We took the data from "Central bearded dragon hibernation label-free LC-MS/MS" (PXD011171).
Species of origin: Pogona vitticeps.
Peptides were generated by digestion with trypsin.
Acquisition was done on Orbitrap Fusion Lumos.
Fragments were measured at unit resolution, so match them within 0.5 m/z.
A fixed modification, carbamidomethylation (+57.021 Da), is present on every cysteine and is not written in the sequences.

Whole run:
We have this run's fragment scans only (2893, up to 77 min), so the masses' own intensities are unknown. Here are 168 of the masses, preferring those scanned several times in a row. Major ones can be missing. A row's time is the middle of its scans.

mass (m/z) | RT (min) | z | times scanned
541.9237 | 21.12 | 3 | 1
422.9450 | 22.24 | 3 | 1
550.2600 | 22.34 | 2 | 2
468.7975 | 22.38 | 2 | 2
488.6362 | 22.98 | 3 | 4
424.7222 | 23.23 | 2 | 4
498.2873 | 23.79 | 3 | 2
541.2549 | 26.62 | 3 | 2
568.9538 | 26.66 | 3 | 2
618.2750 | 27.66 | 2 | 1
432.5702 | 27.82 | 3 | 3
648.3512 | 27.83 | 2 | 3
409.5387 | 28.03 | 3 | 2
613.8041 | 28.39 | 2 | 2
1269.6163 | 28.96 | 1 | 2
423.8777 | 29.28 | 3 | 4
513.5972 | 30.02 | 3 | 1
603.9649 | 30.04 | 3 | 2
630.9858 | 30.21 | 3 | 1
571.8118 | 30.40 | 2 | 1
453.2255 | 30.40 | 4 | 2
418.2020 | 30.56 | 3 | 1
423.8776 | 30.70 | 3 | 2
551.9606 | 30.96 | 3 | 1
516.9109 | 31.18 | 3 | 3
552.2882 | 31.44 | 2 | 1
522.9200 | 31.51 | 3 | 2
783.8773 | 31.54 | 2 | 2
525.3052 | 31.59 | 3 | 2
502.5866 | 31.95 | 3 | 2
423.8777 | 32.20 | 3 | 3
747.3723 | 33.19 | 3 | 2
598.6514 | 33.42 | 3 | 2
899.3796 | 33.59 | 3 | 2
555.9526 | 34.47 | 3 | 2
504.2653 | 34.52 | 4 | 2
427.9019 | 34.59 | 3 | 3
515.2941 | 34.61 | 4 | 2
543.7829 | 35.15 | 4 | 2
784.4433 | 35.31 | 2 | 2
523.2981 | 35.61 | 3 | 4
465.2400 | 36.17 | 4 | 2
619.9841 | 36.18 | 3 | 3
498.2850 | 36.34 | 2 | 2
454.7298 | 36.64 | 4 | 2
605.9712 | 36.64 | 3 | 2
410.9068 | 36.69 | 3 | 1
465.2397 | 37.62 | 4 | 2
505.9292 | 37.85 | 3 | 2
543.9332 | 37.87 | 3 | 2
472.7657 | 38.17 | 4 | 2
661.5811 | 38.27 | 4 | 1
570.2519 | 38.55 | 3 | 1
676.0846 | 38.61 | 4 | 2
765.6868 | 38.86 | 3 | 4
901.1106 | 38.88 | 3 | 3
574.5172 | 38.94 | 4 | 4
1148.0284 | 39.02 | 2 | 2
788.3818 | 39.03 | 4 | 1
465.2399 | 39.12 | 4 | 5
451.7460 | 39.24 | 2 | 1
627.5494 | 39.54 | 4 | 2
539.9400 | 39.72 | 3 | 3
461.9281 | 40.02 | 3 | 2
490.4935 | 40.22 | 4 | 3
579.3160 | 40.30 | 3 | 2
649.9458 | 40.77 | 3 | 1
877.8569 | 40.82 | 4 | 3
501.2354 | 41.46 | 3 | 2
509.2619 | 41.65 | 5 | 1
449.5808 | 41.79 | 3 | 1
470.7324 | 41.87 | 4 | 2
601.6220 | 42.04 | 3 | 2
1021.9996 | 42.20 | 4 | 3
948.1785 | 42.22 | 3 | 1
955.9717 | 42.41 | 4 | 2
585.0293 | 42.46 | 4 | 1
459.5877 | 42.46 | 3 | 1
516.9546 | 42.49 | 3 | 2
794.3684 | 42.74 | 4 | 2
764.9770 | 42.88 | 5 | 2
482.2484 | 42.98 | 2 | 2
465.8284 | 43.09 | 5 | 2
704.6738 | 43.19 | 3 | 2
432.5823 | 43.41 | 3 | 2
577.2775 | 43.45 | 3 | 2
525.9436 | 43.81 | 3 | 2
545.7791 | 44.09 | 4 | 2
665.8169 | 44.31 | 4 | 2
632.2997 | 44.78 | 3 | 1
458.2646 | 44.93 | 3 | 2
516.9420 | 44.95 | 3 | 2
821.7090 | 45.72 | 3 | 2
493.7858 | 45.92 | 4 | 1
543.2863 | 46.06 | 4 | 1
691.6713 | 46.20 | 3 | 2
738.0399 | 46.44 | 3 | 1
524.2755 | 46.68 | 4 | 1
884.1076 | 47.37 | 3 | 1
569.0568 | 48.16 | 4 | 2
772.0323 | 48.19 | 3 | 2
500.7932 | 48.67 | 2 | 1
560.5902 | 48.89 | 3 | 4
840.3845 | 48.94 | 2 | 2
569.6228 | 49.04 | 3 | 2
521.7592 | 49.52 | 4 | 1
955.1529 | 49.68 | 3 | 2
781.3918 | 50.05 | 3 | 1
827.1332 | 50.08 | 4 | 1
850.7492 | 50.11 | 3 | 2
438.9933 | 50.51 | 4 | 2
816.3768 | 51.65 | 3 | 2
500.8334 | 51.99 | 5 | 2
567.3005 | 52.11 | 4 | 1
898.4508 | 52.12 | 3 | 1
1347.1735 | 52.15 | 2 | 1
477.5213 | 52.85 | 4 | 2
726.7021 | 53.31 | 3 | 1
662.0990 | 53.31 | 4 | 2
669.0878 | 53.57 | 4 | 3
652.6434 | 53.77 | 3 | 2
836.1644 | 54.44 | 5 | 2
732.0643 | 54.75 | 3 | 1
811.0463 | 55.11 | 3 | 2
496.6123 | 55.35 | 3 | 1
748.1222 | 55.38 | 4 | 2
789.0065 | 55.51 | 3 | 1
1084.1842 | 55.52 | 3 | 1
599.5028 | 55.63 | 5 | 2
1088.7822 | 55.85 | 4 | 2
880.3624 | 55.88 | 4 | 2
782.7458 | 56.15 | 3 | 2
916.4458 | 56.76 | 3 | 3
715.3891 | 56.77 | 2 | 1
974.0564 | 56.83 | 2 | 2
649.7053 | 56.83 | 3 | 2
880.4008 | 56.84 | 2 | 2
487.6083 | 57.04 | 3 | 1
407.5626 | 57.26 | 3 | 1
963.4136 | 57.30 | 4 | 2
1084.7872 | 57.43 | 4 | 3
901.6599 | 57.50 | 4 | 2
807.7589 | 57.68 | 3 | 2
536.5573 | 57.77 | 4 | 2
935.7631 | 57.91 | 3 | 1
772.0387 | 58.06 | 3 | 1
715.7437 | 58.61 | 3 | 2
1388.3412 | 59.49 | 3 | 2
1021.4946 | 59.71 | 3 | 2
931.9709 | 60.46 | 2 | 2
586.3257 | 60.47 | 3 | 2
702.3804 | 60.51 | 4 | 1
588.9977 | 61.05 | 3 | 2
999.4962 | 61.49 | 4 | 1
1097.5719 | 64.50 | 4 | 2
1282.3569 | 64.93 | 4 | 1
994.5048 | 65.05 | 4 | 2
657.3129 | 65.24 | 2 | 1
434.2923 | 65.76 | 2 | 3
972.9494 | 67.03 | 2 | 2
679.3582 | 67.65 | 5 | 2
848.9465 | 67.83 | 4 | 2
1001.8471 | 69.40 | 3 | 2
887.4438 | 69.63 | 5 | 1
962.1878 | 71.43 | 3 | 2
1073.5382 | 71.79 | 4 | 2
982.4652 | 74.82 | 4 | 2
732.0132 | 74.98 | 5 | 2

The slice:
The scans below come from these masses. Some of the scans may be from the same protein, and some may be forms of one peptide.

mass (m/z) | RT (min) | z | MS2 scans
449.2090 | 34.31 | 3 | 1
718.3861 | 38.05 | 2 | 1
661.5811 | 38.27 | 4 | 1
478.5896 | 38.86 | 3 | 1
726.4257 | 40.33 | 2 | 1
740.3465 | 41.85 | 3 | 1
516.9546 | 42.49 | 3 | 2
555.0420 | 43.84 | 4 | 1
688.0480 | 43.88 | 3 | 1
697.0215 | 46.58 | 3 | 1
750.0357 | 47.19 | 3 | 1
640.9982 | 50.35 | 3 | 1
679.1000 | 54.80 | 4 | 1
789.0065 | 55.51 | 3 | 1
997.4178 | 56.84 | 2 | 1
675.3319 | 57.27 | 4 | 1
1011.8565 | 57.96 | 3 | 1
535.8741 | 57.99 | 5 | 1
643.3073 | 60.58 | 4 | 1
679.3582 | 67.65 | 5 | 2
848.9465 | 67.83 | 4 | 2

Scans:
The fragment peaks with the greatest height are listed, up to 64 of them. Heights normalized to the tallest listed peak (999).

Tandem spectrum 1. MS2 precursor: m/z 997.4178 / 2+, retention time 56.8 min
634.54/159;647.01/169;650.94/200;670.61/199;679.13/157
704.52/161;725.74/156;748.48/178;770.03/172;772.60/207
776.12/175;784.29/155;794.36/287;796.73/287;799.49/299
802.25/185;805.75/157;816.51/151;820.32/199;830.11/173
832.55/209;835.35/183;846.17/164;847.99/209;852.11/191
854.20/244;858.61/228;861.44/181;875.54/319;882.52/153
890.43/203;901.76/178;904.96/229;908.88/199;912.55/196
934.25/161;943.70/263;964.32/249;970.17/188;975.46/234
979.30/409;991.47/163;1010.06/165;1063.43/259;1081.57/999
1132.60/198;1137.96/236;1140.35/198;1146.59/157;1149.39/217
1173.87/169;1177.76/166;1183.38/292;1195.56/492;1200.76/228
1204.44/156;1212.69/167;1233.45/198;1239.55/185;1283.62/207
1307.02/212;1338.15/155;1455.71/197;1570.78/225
Peak assignments:
  1081.57 y9+
  1195.56 y10+
  1455.71 y12+
  1570.78 y13+
  799.49 b6+
Best match: M(ox)LYDMENPPSEEYFGR (confidence 0.75); or MLYDM(ox)ENPPSEEYFGR (confidence 0.15)

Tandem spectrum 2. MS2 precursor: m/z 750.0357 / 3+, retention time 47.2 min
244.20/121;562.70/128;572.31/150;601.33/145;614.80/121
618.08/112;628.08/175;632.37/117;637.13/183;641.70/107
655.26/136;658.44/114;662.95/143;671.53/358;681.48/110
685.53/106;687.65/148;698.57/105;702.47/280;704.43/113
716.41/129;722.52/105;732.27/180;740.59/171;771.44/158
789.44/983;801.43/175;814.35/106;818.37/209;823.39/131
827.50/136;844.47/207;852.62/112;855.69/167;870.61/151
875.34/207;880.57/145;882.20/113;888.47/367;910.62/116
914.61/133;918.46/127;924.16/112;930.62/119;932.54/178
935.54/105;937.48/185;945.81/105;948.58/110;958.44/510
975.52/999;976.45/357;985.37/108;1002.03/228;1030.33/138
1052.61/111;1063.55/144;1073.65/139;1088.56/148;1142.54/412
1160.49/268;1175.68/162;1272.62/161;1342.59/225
Peak assignments:
  244.20 y2+
  601.33 y5+
  702.47 y6+
  789.44 y7+
  888.47 y8+
  975.52 y9+
  1088.56 y10+
  1175.68 y11+
  1272.62 y12+
  687.65 y13++
  818.37 b7+
  875.34 b8+
  1160.49 b11+
  771.44 y7-H2O+
  958.44 b9-H2O+
  1142.54 b11-H2O+
  1342.59 b13-H2O+
  637.13 y12++ or b12++
Best match: METTHAFGTPSISVSTQQTPK (confidence 0.99)

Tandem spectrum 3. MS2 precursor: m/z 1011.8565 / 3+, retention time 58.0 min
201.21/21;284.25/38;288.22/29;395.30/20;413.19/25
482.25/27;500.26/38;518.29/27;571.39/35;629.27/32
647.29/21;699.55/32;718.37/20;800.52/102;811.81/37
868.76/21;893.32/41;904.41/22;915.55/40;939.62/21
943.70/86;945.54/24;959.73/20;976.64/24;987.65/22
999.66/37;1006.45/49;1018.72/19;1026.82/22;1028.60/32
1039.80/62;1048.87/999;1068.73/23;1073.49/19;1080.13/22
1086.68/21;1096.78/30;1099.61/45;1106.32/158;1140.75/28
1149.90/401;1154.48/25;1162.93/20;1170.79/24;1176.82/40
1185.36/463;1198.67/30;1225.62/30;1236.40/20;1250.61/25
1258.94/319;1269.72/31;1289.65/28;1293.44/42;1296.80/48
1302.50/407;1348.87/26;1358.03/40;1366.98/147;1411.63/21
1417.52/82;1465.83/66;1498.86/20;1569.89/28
Peak assignments:
  288.22 y2+
  571.39 y5+
  699.55 y6+
  800.52 y7+
  915.55 y8+
  1028.60 y9+
  1099.61 y10+
  1198.67 y11+
  1269.72 y12+
  1465.83 y14+
  943.70 y17++
  1048.87 y19++
  1106.32 y20++
  1149.90 y21++
  1185.36 y22++
  1258.94 y23++
  1302.50 y24++
  1366.98 y25++
  1417.52 y26++
  201.21 b2+
  518.29 b5+
  1140.75 y21-H2O++
  284.25 b3-H2O+
  413.19 b4-H2O+
  500.26 b5-H2O+
  647.29 b6-H2O+
  718.37 b7-H2O+
Best match: EATESFASDPITYRPVAVALDTKGPEIR (confidence 0.99)

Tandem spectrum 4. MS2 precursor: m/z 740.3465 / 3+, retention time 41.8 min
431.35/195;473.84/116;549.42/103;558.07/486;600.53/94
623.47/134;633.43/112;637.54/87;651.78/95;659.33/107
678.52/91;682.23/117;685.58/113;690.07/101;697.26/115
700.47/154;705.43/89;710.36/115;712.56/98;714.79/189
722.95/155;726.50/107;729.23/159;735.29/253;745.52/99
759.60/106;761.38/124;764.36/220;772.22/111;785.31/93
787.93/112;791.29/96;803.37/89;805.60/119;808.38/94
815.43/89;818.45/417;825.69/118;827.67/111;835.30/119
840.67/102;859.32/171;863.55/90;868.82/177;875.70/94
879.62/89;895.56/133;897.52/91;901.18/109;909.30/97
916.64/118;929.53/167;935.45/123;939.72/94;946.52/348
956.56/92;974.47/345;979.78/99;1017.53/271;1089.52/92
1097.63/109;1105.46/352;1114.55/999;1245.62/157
Peak assignments:
  633.43 y5+
  761.38 y6+
  818.45 y7+
  946.52 y8+
  1017.53 y9+
  1114.55 y10+
  558.07 y10++
  1245.62 y11+
  623.47 y11++
  764.36 b6+
  431.35 b7++
  974.47 b8+
  1105.46 b9+
  637.54 b11++
Best match: CSVCKEPIMPAQGQEETVR (confidence 0.99)

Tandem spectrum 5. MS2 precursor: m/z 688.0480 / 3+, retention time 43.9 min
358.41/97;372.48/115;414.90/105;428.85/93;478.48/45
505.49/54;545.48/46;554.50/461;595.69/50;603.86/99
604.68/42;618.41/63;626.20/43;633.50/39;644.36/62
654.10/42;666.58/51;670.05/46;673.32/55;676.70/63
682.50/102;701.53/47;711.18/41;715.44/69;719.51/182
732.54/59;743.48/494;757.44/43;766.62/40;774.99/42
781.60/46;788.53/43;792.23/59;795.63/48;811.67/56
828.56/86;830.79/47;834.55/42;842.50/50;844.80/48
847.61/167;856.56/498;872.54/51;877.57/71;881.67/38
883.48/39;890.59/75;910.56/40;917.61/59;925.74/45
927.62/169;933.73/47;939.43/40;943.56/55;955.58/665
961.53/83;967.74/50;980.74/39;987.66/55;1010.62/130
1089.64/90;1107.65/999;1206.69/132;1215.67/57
Peak assignments:
  618.41 y6+
  719.51 y7+
  847.61 y8+
  1010.62 y9+
  1107.65 y10+
  554.50 y10++
  1206.69 y11+
  603.86 y11++
  795.63 y15++
  644.36 b7+
  743.48 b8+
  372.48 b8++
  856.56 b9+
  428.85 b9++
  955.58 b10+
  478.48 b10++
  1215.67 b12+
  872.54 b17++
  1089.64 y10-H2O+
  828.56 a9+
  927.62 a10+
Best match: TSGARGNVIVPYKTIEGTAK (confidence 0.99)

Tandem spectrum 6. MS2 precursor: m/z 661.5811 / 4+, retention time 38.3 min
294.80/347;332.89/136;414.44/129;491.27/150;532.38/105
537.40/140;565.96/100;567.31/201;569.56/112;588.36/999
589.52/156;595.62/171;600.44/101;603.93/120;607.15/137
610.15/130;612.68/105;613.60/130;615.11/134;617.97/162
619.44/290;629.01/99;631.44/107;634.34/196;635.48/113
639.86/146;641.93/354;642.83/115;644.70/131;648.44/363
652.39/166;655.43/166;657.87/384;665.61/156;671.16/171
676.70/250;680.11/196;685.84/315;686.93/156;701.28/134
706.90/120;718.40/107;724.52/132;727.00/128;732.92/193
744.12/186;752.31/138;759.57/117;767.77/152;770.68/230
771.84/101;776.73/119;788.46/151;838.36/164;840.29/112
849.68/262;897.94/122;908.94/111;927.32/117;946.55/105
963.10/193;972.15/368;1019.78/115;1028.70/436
Peak assignments:
  491.27 y5+
  588.36 y6+
  294.80 y6++
  701.28 y7+
  788.46 y8+
  946.55 y10+
  908.94 y18++
  332.89 b5++
  414.44 b6++
  849.68 b14++
  972.15 b17++
  648.44 b17+++
  1028.70 b18++
  589.52 y6+ 13C
Best match: RIEQHYFEGHNKASSASLPSSAAR (confidence 0.90)

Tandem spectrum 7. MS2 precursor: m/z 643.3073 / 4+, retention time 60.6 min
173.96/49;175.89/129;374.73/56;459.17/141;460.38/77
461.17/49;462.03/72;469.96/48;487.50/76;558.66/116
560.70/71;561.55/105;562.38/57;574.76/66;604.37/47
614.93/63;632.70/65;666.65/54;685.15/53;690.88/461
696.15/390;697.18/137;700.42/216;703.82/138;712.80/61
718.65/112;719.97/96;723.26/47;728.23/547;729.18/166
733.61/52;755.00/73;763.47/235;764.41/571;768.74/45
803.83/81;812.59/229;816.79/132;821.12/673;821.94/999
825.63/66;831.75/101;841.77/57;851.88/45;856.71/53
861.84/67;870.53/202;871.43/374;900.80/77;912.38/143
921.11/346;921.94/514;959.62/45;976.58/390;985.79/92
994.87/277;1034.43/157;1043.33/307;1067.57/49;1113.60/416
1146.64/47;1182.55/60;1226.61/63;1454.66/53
Peak assignments:
  459.17 y3+
  816.79 y6+
  976.58 y7+
  1113.60 y8+
  1226.61 y9+
  1454.66 y12+
  728.23 y12++
  763.47 y13++
  821.12 y14++
  870.53 y15++
  921.11 y16++
  994.87 y17++
  1043.33 y18++
  696.15 y18+++
  733.61 y19+++
  831.75 b8+
  558.66 b11++
  959.62 y7-NH3+
  985.79 y17-H2O++
  1034.43 y18-H2O++ or y18-NH3++
Best match: SLDGIPFTVDAGGNIHCIEDFHR (confidence 0.99)

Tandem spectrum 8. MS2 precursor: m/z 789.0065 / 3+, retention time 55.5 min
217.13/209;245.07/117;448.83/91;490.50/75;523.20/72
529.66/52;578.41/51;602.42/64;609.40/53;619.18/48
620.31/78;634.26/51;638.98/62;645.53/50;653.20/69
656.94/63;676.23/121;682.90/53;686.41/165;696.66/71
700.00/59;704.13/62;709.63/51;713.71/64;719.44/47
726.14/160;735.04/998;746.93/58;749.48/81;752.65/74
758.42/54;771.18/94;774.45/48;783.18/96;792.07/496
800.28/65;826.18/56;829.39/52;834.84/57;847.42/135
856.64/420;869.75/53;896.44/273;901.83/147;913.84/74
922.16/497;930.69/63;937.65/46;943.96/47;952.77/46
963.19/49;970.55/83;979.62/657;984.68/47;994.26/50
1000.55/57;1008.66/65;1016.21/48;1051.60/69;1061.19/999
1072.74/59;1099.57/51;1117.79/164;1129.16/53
Peak assignments:
  619.18 y5+
  686.41 y11++
  735.04 y12++
  792.07 y13++
  856.64 y14++
  922.16 y15++
  979.62 y16++
  1061.19 y17++
  1117.79 y18++
  245.07 b2+
  523.20 b4+
  994.26 b8+
  800.28 b13++
  847.42 y14-H2O++
  970.55 y16-H2O++
  217.13 a2+
  726.14 y12-H2O++ or y12-NH3++
Best match: MLYDMENPPSEEYFGRCAR (confidence 0.99)

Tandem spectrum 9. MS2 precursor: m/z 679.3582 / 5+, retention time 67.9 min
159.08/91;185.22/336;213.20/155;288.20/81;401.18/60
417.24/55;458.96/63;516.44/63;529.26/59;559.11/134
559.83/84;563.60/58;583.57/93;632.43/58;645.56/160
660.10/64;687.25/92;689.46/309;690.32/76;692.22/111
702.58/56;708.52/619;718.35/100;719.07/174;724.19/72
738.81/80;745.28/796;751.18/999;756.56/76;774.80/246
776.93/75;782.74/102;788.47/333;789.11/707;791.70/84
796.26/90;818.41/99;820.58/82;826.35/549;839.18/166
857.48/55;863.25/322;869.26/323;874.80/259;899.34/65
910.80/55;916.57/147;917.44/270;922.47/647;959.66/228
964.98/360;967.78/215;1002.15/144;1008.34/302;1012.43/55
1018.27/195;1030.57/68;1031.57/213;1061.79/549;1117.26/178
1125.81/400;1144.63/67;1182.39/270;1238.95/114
Peak assignments:
  288.20 y5++
  632.43 y6+
  689.46 y7+
  788.47 y8+
  916.57 y9+
  458.96 y9++
  1031.57 y10+
  516.44 y10++
  1144.63 y11+
  718.35 y14++
  774.80 y15++
  839.18 y16++
  559.83 y16+++
  874.80 y17++
  583.57 y17+++
  967.78 y18++
  645.56 y18+++
  1018.27 y19++
  1061.79 y20++
  708.52 y20+++
  1125.81 y21++
  1182.39 y22++
  1238.95 y23++
  826.35 y23+++
  922.47 y25+++
  213.20 b2+
  917.44 b8+
  1030.57 b9+
  899.34 b8-H2O+
  1012.43 b9-H2O+
  185.22 a2+
  869.26 b23+++ or y24+++
  1008.34 b18++ or y27+++
  159.08 Imm-W
  690.32 y7+ 13C
Best match: VLSAEECQLIQSTWAKLGPHLDKVGGEALSR (confidence 0.99)

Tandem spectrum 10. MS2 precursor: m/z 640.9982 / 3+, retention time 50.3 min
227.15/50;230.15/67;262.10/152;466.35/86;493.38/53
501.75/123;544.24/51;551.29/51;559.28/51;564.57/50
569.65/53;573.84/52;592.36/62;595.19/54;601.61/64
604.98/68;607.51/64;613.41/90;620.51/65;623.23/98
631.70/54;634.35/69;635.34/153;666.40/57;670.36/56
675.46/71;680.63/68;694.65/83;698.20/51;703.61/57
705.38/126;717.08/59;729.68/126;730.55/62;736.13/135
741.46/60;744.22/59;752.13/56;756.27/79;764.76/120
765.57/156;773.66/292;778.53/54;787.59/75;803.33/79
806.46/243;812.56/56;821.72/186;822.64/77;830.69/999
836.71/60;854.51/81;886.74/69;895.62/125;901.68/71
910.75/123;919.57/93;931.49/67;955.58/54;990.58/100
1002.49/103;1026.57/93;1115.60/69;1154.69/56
Peak assignments:
  634.35 y6+
  705.38 y7+
  806.46 y8+
  919.57 y9+
  990.58 y10+
  694.65 y13++
  729.68 y14++
  773.66 y15++
  830.69 y16++
  910.75 y17++
  262.10 b2+
  803.33 b7+
  931.49 b8+
  466.35 b8++
  1002.49 b9+
  501.75 b9++
  1115.60 b10+
  787.59 b15++
  895.62 b17++
Best match: TCNSARIQALTAKASTDL (confidence 0.99)

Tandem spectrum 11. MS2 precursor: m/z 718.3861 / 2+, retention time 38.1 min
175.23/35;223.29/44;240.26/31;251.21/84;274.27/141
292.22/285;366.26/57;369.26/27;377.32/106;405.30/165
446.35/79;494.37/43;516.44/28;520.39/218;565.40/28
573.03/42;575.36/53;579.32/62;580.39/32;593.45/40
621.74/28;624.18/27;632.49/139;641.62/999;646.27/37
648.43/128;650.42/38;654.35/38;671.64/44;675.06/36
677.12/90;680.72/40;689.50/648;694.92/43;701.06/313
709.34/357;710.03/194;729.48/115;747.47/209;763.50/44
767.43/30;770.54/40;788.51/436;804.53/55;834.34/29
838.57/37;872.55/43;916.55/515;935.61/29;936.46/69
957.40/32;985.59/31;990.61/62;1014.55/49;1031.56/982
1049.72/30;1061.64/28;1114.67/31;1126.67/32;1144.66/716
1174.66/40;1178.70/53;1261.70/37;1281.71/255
Compared with scan 9, this peptide measures about 1957.00 Da lighter. Recurring here: scan 9's y6+, y7+, y8+, y9+, y10+, y10++ and y11+.
Peak assignments:
  175.23 y1+
  446.35 y4+
  575.36 y5+
  632.49 y6+
  689.50 y7+
  788.51 y8+
  916.55 y9+
  1031.56 y10+
  516.44 y10++
  1144.66 y11+
  573.03 y11++
  1281.71 y12+
  641.62 y12++
  292.22 b3+
  405.30 b4+
  520.39 b5+
  648.43 b6+
  747.47 b7+
  804.53 b8+
  990.61 b10+
  1061.64 b11+
  1174.66 b12+
  1261.70 b13+
  770.54 y8-H2O+
  1014.55 y10-NH3+
  1126.67 y11-H2O+
  274.27 b3-H2O+
  729.48 b7-H2O+
  377.32 a4+
  709.34 precursor-H2O++
Best match: GPHLDKVGGEALSR (confidence 0.99)

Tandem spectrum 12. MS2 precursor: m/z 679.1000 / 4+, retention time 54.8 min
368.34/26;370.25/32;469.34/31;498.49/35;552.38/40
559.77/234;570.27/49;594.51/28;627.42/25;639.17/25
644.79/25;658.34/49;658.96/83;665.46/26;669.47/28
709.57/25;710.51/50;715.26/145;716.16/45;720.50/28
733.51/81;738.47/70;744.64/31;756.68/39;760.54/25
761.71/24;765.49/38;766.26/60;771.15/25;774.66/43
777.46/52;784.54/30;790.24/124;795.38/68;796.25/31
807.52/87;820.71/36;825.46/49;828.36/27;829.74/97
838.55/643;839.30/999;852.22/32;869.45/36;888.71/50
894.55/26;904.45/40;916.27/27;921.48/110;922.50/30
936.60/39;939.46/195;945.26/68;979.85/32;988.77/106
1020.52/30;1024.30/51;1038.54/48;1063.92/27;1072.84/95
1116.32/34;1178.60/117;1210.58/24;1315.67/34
Peak assignments:
  498.49 y4+
  627.42 y5+
  869.45 y7+
  1210.58 y10+
  733.51 y12++
  790.24 y13++
  838.55 y14++
  945.26 y16++
  988.77 y17++
  1024.30 y18++
  1072.84 y19++
  1116.32 y20++
  570.27 b7+
  738.47 b9+
  825.46 b10+
  939.46 b11+
  1038.54 b12+
  829.74 y14-H2O++
  552.38 b7-H2O+
  807.52 b10-H2O+
  921.48 b11-H2O+
  1020.52 b12-H2O+
Best match: SGPSGPSPASNVPLVRPEDELEHLTK (confidence 0.99)

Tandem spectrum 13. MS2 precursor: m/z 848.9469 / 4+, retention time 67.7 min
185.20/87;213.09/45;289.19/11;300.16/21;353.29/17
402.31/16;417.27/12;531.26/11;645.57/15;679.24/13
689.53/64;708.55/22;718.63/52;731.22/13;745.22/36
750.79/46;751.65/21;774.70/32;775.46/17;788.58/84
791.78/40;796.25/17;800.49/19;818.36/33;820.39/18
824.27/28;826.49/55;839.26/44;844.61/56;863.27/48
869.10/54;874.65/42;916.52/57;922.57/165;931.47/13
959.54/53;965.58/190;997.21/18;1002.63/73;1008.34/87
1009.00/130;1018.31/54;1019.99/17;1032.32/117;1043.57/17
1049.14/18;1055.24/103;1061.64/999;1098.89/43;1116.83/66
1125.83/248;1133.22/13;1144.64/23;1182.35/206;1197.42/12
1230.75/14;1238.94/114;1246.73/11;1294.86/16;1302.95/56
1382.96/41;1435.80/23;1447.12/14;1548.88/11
Same neutral mass as scan 9, in a different charge state and at about the same time. Shared peaks include scan 9's y11+, y14++, y16++, y17++, y19++, y20++, y23++ and y25+++.
Peak assignments:
  689.53 y7+
  788.58 y8+
  1144.64 y11+
  1435.80 y14+
  718.63 y14++
  839.26 y16++
  874.65 y17++
  1018.31 y19++
  1061.64 y20++
  1238.94 y23++
  1302.95 y24++
  869.10 y24+++
  1382.96 y25++
  922.57 y25+++
  965.58 y26+++
  1032.32 y28+++
  1098.89 y30+++
  213.09 b2+
  300.16 b3+
  1008.34 b18++
  1055.24 y29-H2O+++
  185.20 a2+
  844.61 precursor-H2O++++
Best match: VLSAEECQLIQSTWAKLGPHLDKVGGEALSR (confidence 0.99)

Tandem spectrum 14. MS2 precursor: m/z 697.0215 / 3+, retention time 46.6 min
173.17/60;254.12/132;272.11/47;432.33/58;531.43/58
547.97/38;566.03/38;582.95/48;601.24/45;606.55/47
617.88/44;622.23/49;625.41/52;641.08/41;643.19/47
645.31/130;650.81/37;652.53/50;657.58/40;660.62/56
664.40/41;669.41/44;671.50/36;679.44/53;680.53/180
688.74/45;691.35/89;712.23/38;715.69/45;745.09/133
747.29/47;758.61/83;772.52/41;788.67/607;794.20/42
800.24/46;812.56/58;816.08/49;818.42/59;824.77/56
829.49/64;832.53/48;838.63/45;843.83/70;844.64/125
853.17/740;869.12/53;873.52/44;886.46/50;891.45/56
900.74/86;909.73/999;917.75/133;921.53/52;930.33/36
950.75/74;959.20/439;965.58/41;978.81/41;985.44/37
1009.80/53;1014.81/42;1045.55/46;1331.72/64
Peak assignments:
  432.33 y4+
  531.43 y5+
  645.31 y6+
  758.61 y7+
  1045.55 y10+
  680.53 y13++
  745.09 y14++
  788.67 y15++
  853.17 y16++
  909.73 y17++
  959.20 y18++
  1009.80 y19++
  173.17 b2+
  1331.72 b13+
  812.56 y8-NH3+
  844.64 y16-NH3++
  900.74 y17-H2O++
  254.12 b3-H2O+
  691.35 precursor-H2O+++
Best match: ATVLESEGTRESAINVAEGR (confidence 0.99)

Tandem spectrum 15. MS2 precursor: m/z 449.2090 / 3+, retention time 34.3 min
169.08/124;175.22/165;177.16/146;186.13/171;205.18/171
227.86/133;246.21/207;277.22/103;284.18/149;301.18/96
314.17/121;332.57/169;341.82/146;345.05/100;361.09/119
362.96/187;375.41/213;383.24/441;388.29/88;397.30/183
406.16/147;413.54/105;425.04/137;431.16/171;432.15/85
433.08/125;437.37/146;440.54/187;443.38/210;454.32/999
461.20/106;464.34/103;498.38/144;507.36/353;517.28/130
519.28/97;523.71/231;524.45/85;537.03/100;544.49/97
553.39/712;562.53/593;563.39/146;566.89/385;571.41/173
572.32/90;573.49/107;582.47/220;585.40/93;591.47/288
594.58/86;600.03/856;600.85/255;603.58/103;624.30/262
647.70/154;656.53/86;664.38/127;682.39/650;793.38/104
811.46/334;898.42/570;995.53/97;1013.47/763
Peak assignments:
  175.22 y1+
  246.21 y2+
  383.24 y3+
  454.32 y4+
  227.86 y4++
  553.39 y5+
  277.22 y5++
  682.39 y6+
  341.82 y6++
  811.46 y7+
  406.16 y7++
  898.42 y8+
  1013.47 y9+
  507.36 y9++
  571.41 y10++
  600.03 y11++
  205.18 b2+
  793.38 b7+
  431.16 b4-NH3+
  517.28 b5-H2O+
  388.29 b7-H2O++
  177.16 a2+
  397.30 b7++ or y7-H2O++
  664.38 b6+ or y6-H2O+
  443.38 precursor-H2O+++
Best match: FGQDSEEVAHAR (confidence 0.99)

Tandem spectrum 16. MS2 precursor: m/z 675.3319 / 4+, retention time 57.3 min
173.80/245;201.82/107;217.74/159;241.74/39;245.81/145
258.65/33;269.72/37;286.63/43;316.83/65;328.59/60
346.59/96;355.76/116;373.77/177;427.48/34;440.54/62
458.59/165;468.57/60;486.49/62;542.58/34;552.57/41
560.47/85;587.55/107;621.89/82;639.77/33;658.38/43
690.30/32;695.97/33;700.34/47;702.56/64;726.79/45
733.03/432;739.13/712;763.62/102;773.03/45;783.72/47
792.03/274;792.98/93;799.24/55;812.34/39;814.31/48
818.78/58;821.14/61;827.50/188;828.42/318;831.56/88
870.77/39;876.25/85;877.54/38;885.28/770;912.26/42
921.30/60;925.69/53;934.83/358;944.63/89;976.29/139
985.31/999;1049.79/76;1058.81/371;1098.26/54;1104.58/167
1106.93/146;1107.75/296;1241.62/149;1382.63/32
Relative to scan 7, this peptide measures about 128.10 Da heavier. Moved by the same mass, divided by the ion's charge: that scan's y6+ to 944.63 (y7+ here), y7+ to 1104.58 (y8+ here), y8+ to 1241.62 (y9+ here), y12++ to 792.03 (y13++ here), y13++ to 827.50 (y14++ here).
Peak assignments:
  944.63 y7+
  1104.58 y8+
  1241.62 y9+
  763.62 y12++
  792.03 y13++
  827.50 y14++
  885.28 y15++
  985.31 y17++
  1058.81 y18++
  1106.93 y19++
  486.49 b5+
  976.29 y17-H2O++
  587.55 b12++ or y4+
  831.56 b8+ or y6+
  934.83 y16++ or b18++
Best match: SLDGIPFTVDAGGNIHCIEDFHRK (confidence 0.99)

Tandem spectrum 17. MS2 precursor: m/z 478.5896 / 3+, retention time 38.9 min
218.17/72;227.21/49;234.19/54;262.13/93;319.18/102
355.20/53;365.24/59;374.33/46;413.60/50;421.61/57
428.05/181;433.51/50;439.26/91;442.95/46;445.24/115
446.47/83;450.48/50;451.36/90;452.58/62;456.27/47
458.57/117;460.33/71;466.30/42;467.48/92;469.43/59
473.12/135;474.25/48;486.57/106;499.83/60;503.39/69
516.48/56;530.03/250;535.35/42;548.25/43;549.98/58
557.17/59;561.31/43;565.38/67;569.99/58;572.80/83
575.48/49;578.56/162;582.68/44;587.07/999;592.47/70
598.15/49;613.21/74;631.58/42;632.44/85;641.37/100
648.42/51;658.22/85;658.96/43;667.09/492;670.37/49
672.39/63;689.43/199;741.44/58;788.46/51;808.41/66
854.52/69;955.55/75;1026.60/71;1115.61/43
Compared with scan 10, the neutral mass is about 487.23 Da lighter. Recurring here: scan 10's b2+, b8++ and b10+. Shifted by that mass, divided by the ion's charge: that scan's y7+ to 218.17 (y2+ here), y8+ to 319.18 (y3+ here), y10+ to 503.39 (y5+ here), y15++ to 530.03 (y10++ here), y16++ to 587.07 (y11++ here).
Peak assignments:
  218.17 y2+
  319.18 y3+
  503.39 y5+
  631.58 y6+
  486.57 y9++
  530.03 y10++
  587.07 y11++
  667.09 y12++
  262.13 b2+
  466.30 b8++
  1115.61 b10+
  234.19 a2+
  439.26 y12-H2O+++ or y12-NH3+++
  445.24 b4-H2O+ or y12+++
Best match: TCNSARIQALTAK (confidence 0.98)

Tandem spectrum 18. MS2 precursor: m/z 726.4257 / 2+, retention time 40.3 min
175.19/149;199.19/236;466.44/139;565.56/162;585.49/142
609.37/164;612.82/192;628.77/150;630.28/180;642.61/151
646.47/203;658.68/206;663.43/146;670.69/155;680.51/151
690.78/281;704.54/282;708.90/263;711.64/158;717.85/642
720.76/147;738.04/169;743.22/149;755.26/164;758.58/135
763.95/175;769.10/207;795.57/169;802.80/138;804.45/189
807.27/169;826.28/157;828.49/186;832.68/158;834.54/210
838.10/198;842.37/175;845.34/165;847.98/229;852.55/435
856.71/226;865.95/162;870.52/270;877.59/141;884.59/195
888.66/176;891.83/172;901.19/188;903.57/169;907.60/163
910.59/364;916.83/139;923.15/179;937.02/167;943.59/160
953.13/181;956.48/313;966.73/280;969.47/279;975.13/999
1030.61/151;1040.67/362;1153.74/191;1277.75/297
Peak assignments:
  175.19 y1+
  630.28 y6+
  642.61 y12++
  466.44 b5+
  565.56 b6+
  1277.75 b13+
  804.45 b8-H2O+
  717.85 precursor-H2O++
Best match: APIIAVTRNAQAAR (confidence 0.99)

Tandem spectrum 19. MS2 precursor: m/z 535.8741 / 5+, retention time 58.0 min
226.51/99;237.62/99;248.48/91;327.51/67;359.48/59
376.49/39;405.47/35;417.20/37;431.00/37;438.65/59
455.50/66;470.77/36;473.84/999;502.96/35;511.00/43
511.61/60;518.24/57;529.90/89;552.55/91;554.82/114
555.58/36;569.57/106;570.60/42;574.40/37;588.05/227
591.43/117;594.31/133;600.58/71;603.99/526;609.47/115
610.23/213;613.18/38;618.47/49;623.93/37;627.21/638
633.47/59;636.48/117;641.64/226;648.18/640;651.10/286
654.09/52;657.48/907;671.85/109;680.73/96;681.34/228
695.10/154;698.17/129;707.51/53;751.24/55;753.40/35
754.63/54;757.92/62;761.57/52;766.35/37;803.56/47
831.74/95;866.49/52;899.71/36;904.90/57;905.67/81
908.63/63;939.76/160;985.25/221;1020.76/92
Peak assignments:
  636.48 y5+
  707.51 y6+
  695.10 y11++
  908.63 y16++
  518.24 b5+
  633.47 b6+
  761.57 b7+
  552.55 b11++
  588.05 b12++
  831.74 b16++
  554.82 b16+++
  904.90 b17++
  603.99 b17+++
  985.25 b18++
  657.48 b18+++
  1020.76 b19++
Best match: LGPHLDKVGGEALSRMFCAYPQTK (confidence 0.99)

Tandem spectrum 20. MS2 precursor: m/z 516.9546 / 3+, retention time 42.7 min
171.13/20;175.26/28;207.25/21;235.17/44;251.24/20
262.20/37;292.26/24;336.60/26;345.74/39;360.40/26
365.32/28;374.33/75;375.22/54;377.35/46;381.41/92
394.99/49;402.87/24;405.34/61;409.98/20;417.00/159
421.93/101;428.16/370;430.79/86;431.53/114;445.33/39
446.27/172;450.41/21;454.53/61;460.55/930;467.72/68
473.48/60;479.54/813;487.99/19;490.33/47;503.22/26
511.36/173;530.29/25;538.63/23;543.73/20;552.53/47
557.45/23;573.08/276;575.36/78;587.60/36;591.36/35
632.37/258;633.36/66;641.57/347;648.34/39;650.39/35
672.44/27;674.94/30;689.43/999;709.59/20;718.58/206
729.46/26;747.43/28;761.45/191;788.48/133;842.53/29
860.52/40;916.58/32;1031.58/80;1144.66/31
Compared with scan 11, this peptide measures about 113.08 Da heavier. Shared peaks include that scan's y6+, y7+, y8+, y9+, y10+, y11+, y11++ and y12++. Moved by the same mass: that scan's b3+ to 405.34 (b4+ here), b6+ to 761.45 (b7+ here), b7+ to 860.52 (b8+ here).
Peak assignments:
  175.26 y1+
  262.20 y2+
  446.27 y4+
  575.36 y5+
  632.37 y6+
  689.43 y7+
  788.48 y8+
  394.99 y8++
  916.58 y9+
  1031.58 y10+
  1144.66 y11+
  573.08 y11++
  641.57 y12++
  428.16 y12+++
  460.55 y13+++
  718.58 y14++
  479.54 y14+++
  171.13 b2+
  405.34 b4+
  761.45 b7+
  381.41 b7++
  860.52 b8+
  430.79 b8++
  552.53 b11++
  842.53 b8-H2O+
  421.93 b8-H2O++
  490.33 a5+
  511.36 precursor-H2O+++
Best match: LGPHLDKVGGEALSR (confidence 0.99)

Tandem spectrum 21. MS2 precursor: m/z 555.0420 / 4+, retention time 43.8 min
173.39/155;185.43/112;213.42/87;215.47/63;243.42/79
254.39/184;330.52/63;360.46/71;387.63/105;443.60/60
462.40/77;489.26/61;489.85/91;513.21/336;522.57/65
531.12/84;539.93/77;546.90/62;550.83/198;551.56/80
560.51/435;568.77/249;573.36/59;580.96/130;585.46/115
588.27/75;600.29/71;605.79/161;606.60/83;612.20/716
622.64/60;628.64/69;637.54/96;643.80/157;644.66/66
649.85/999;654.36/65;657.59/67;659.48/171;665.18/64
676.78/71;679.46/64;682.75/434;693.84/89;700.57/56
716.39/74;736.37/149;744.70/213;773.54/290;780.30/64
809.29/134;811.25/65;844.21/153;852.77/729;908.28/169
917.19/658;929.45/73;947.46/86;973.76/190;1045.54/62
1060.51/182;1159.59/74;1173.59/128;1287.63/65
Compared with scan 14, this peptide measures about 128.10 Da heavier. Shared peaks include scan 14's b2+. Moved by the same mass, divided by the ion's charge: that scan's y4+ to 560.51 (y5+ here), y5+ to 659.48 (y6+ here), y6+ to 773.54 (y7+ here), y13++ to 744.70 (y14++ here), y14++ to 809.29 (y15++ here).
Peak assignments:
  360.46 y3+
  489.26 y4+
  560.51 y5+
  659.48 y6+
  330.52 y6++
  773.54 y7+
  387.63 y7++
  744.70 y14++
  809.29 y15++
  539.93 y15+++
  852.77 y16++
  568.77 y16+++
  917.19 y17++
  973.76 y18++
  682.75 y19+++
  173.39 b2+
  780.30 b15++
  929.45 b18++
  908.28 y17-H2O++
  254.39 b3-H2O+
  1173.59 b11+ or y11+
  550.83 precursor-H2O++++
Best match: ATVLESEGTRESAINVAEGRK (confidence 0.99)

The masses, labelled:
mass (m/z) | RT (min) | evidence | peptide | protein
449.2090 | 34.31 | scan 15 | FGQDSEEVAHAR | Alpha-2-macroglobulin-like protein 1 isoform X1 (A0ABM5FQT1)
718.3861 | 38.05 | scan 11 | GPHLDKVGGEALSR | Hemoglobin subunit alpha-D-like (A0A6J0V5V6) (or a close relative)
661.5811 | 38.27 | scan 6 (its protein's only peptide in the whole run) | RIEQHYFEGHNKASSASLPSSAAR | MTX2 (rests on one peptide)
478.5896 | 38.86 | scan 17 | TCNSARIQALTAK | LPP
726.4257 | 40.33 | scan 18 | APIIAVTRNAQAAR | PKM
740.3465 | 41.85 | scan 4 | CSVCKEPIMPAQGQEETVR | LPP
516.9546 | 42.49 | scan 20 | LGPHLDKVGGEALSR | Hemoglobin subunit alpha-D-like (A0A6J0V5V6) (or a close relative)
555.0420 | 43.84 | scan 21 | ATVLESEGTRESAINVAEGRK | STOML2
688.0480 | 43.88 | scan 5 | TSGARGNVIVPYKTIEGTAK | SLC8A1
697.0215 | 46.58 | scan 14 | ATVLESEGTRESAINVAEGR | STOML2
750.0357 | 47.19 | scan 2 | METTHAFGTPSISVSTQQTPK | LPP
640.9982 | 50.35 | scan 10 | TCNSARIQALTAKASTDL | LPP
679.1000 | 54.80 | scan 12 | SGPSGPSPASNVPLVRPEDELEHLTK | LPP
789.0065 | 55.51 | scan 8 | MLYDMENPPSEEYFGRCAR | LPP
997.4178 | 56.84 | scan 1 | M(ox)LYDMENPPSEEYFGR (site uncertain) | LPP
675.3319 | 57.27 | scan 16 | SLDGIPFTVDAGGNIHCIEDFHRK | LPP
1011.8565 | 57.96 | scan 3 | EATESFASDPITYRPVAVALDTKGPEIR | PKM
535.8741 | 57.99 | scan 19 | LGPHLDKVGGEALSRMFCAYPQTK | Hemoglobin subunit alpha-D-like (A0A6J0V5V6) (or a close relative)
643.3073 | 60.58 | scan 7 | SLDGIPFTVDAGGNIHCIEDFHR | LPP
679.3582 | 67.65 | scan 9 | VLSAEECQLIQSTWAKLGPHLDKVGGEALSR | Hemoglobin subunit alpha-D-like (A0A6J0V5V6) (or a close relative)
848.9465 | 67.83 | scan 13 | VLSAEECQLIQSTWAKLGPHLDKVGGEALSR | Hemoglobin subunit alpha-D-like (A0A6J0V5V6) (or a close relative)

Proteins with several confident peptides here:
- Scans 1, 2, 4, 7, 8, 10, 12, 16 and 17: 9 peptides of Lipoma-preferred partner isoform X1 (LPP, A0ABM5G4A4). These scans cover residues 23-43, 365-390, 392-410, 500-523, 528-546 and 587-604 of its 604 residues.
- Scans 3 and 18: 2 peptides of Pyruvate kinase (PKM, A0ABM5EXZ5). These scans cover residues 131-158 and 486-499 of its 569 residues.
- Scans 9, 11, 13, 19 and 20: 4 peptides of Hemoglobin subunit alpha-D-like (LOC110089112, A0A6J0V5V6). These scans cover residues 2-41 of its 142 residues.
- Scans 14 and 21: 2 peptides of Stomatin-like protein 2, mitochondrial (STOML2, A0ABM5FUT6). These scans cover residues 247-267 of its 401 residues.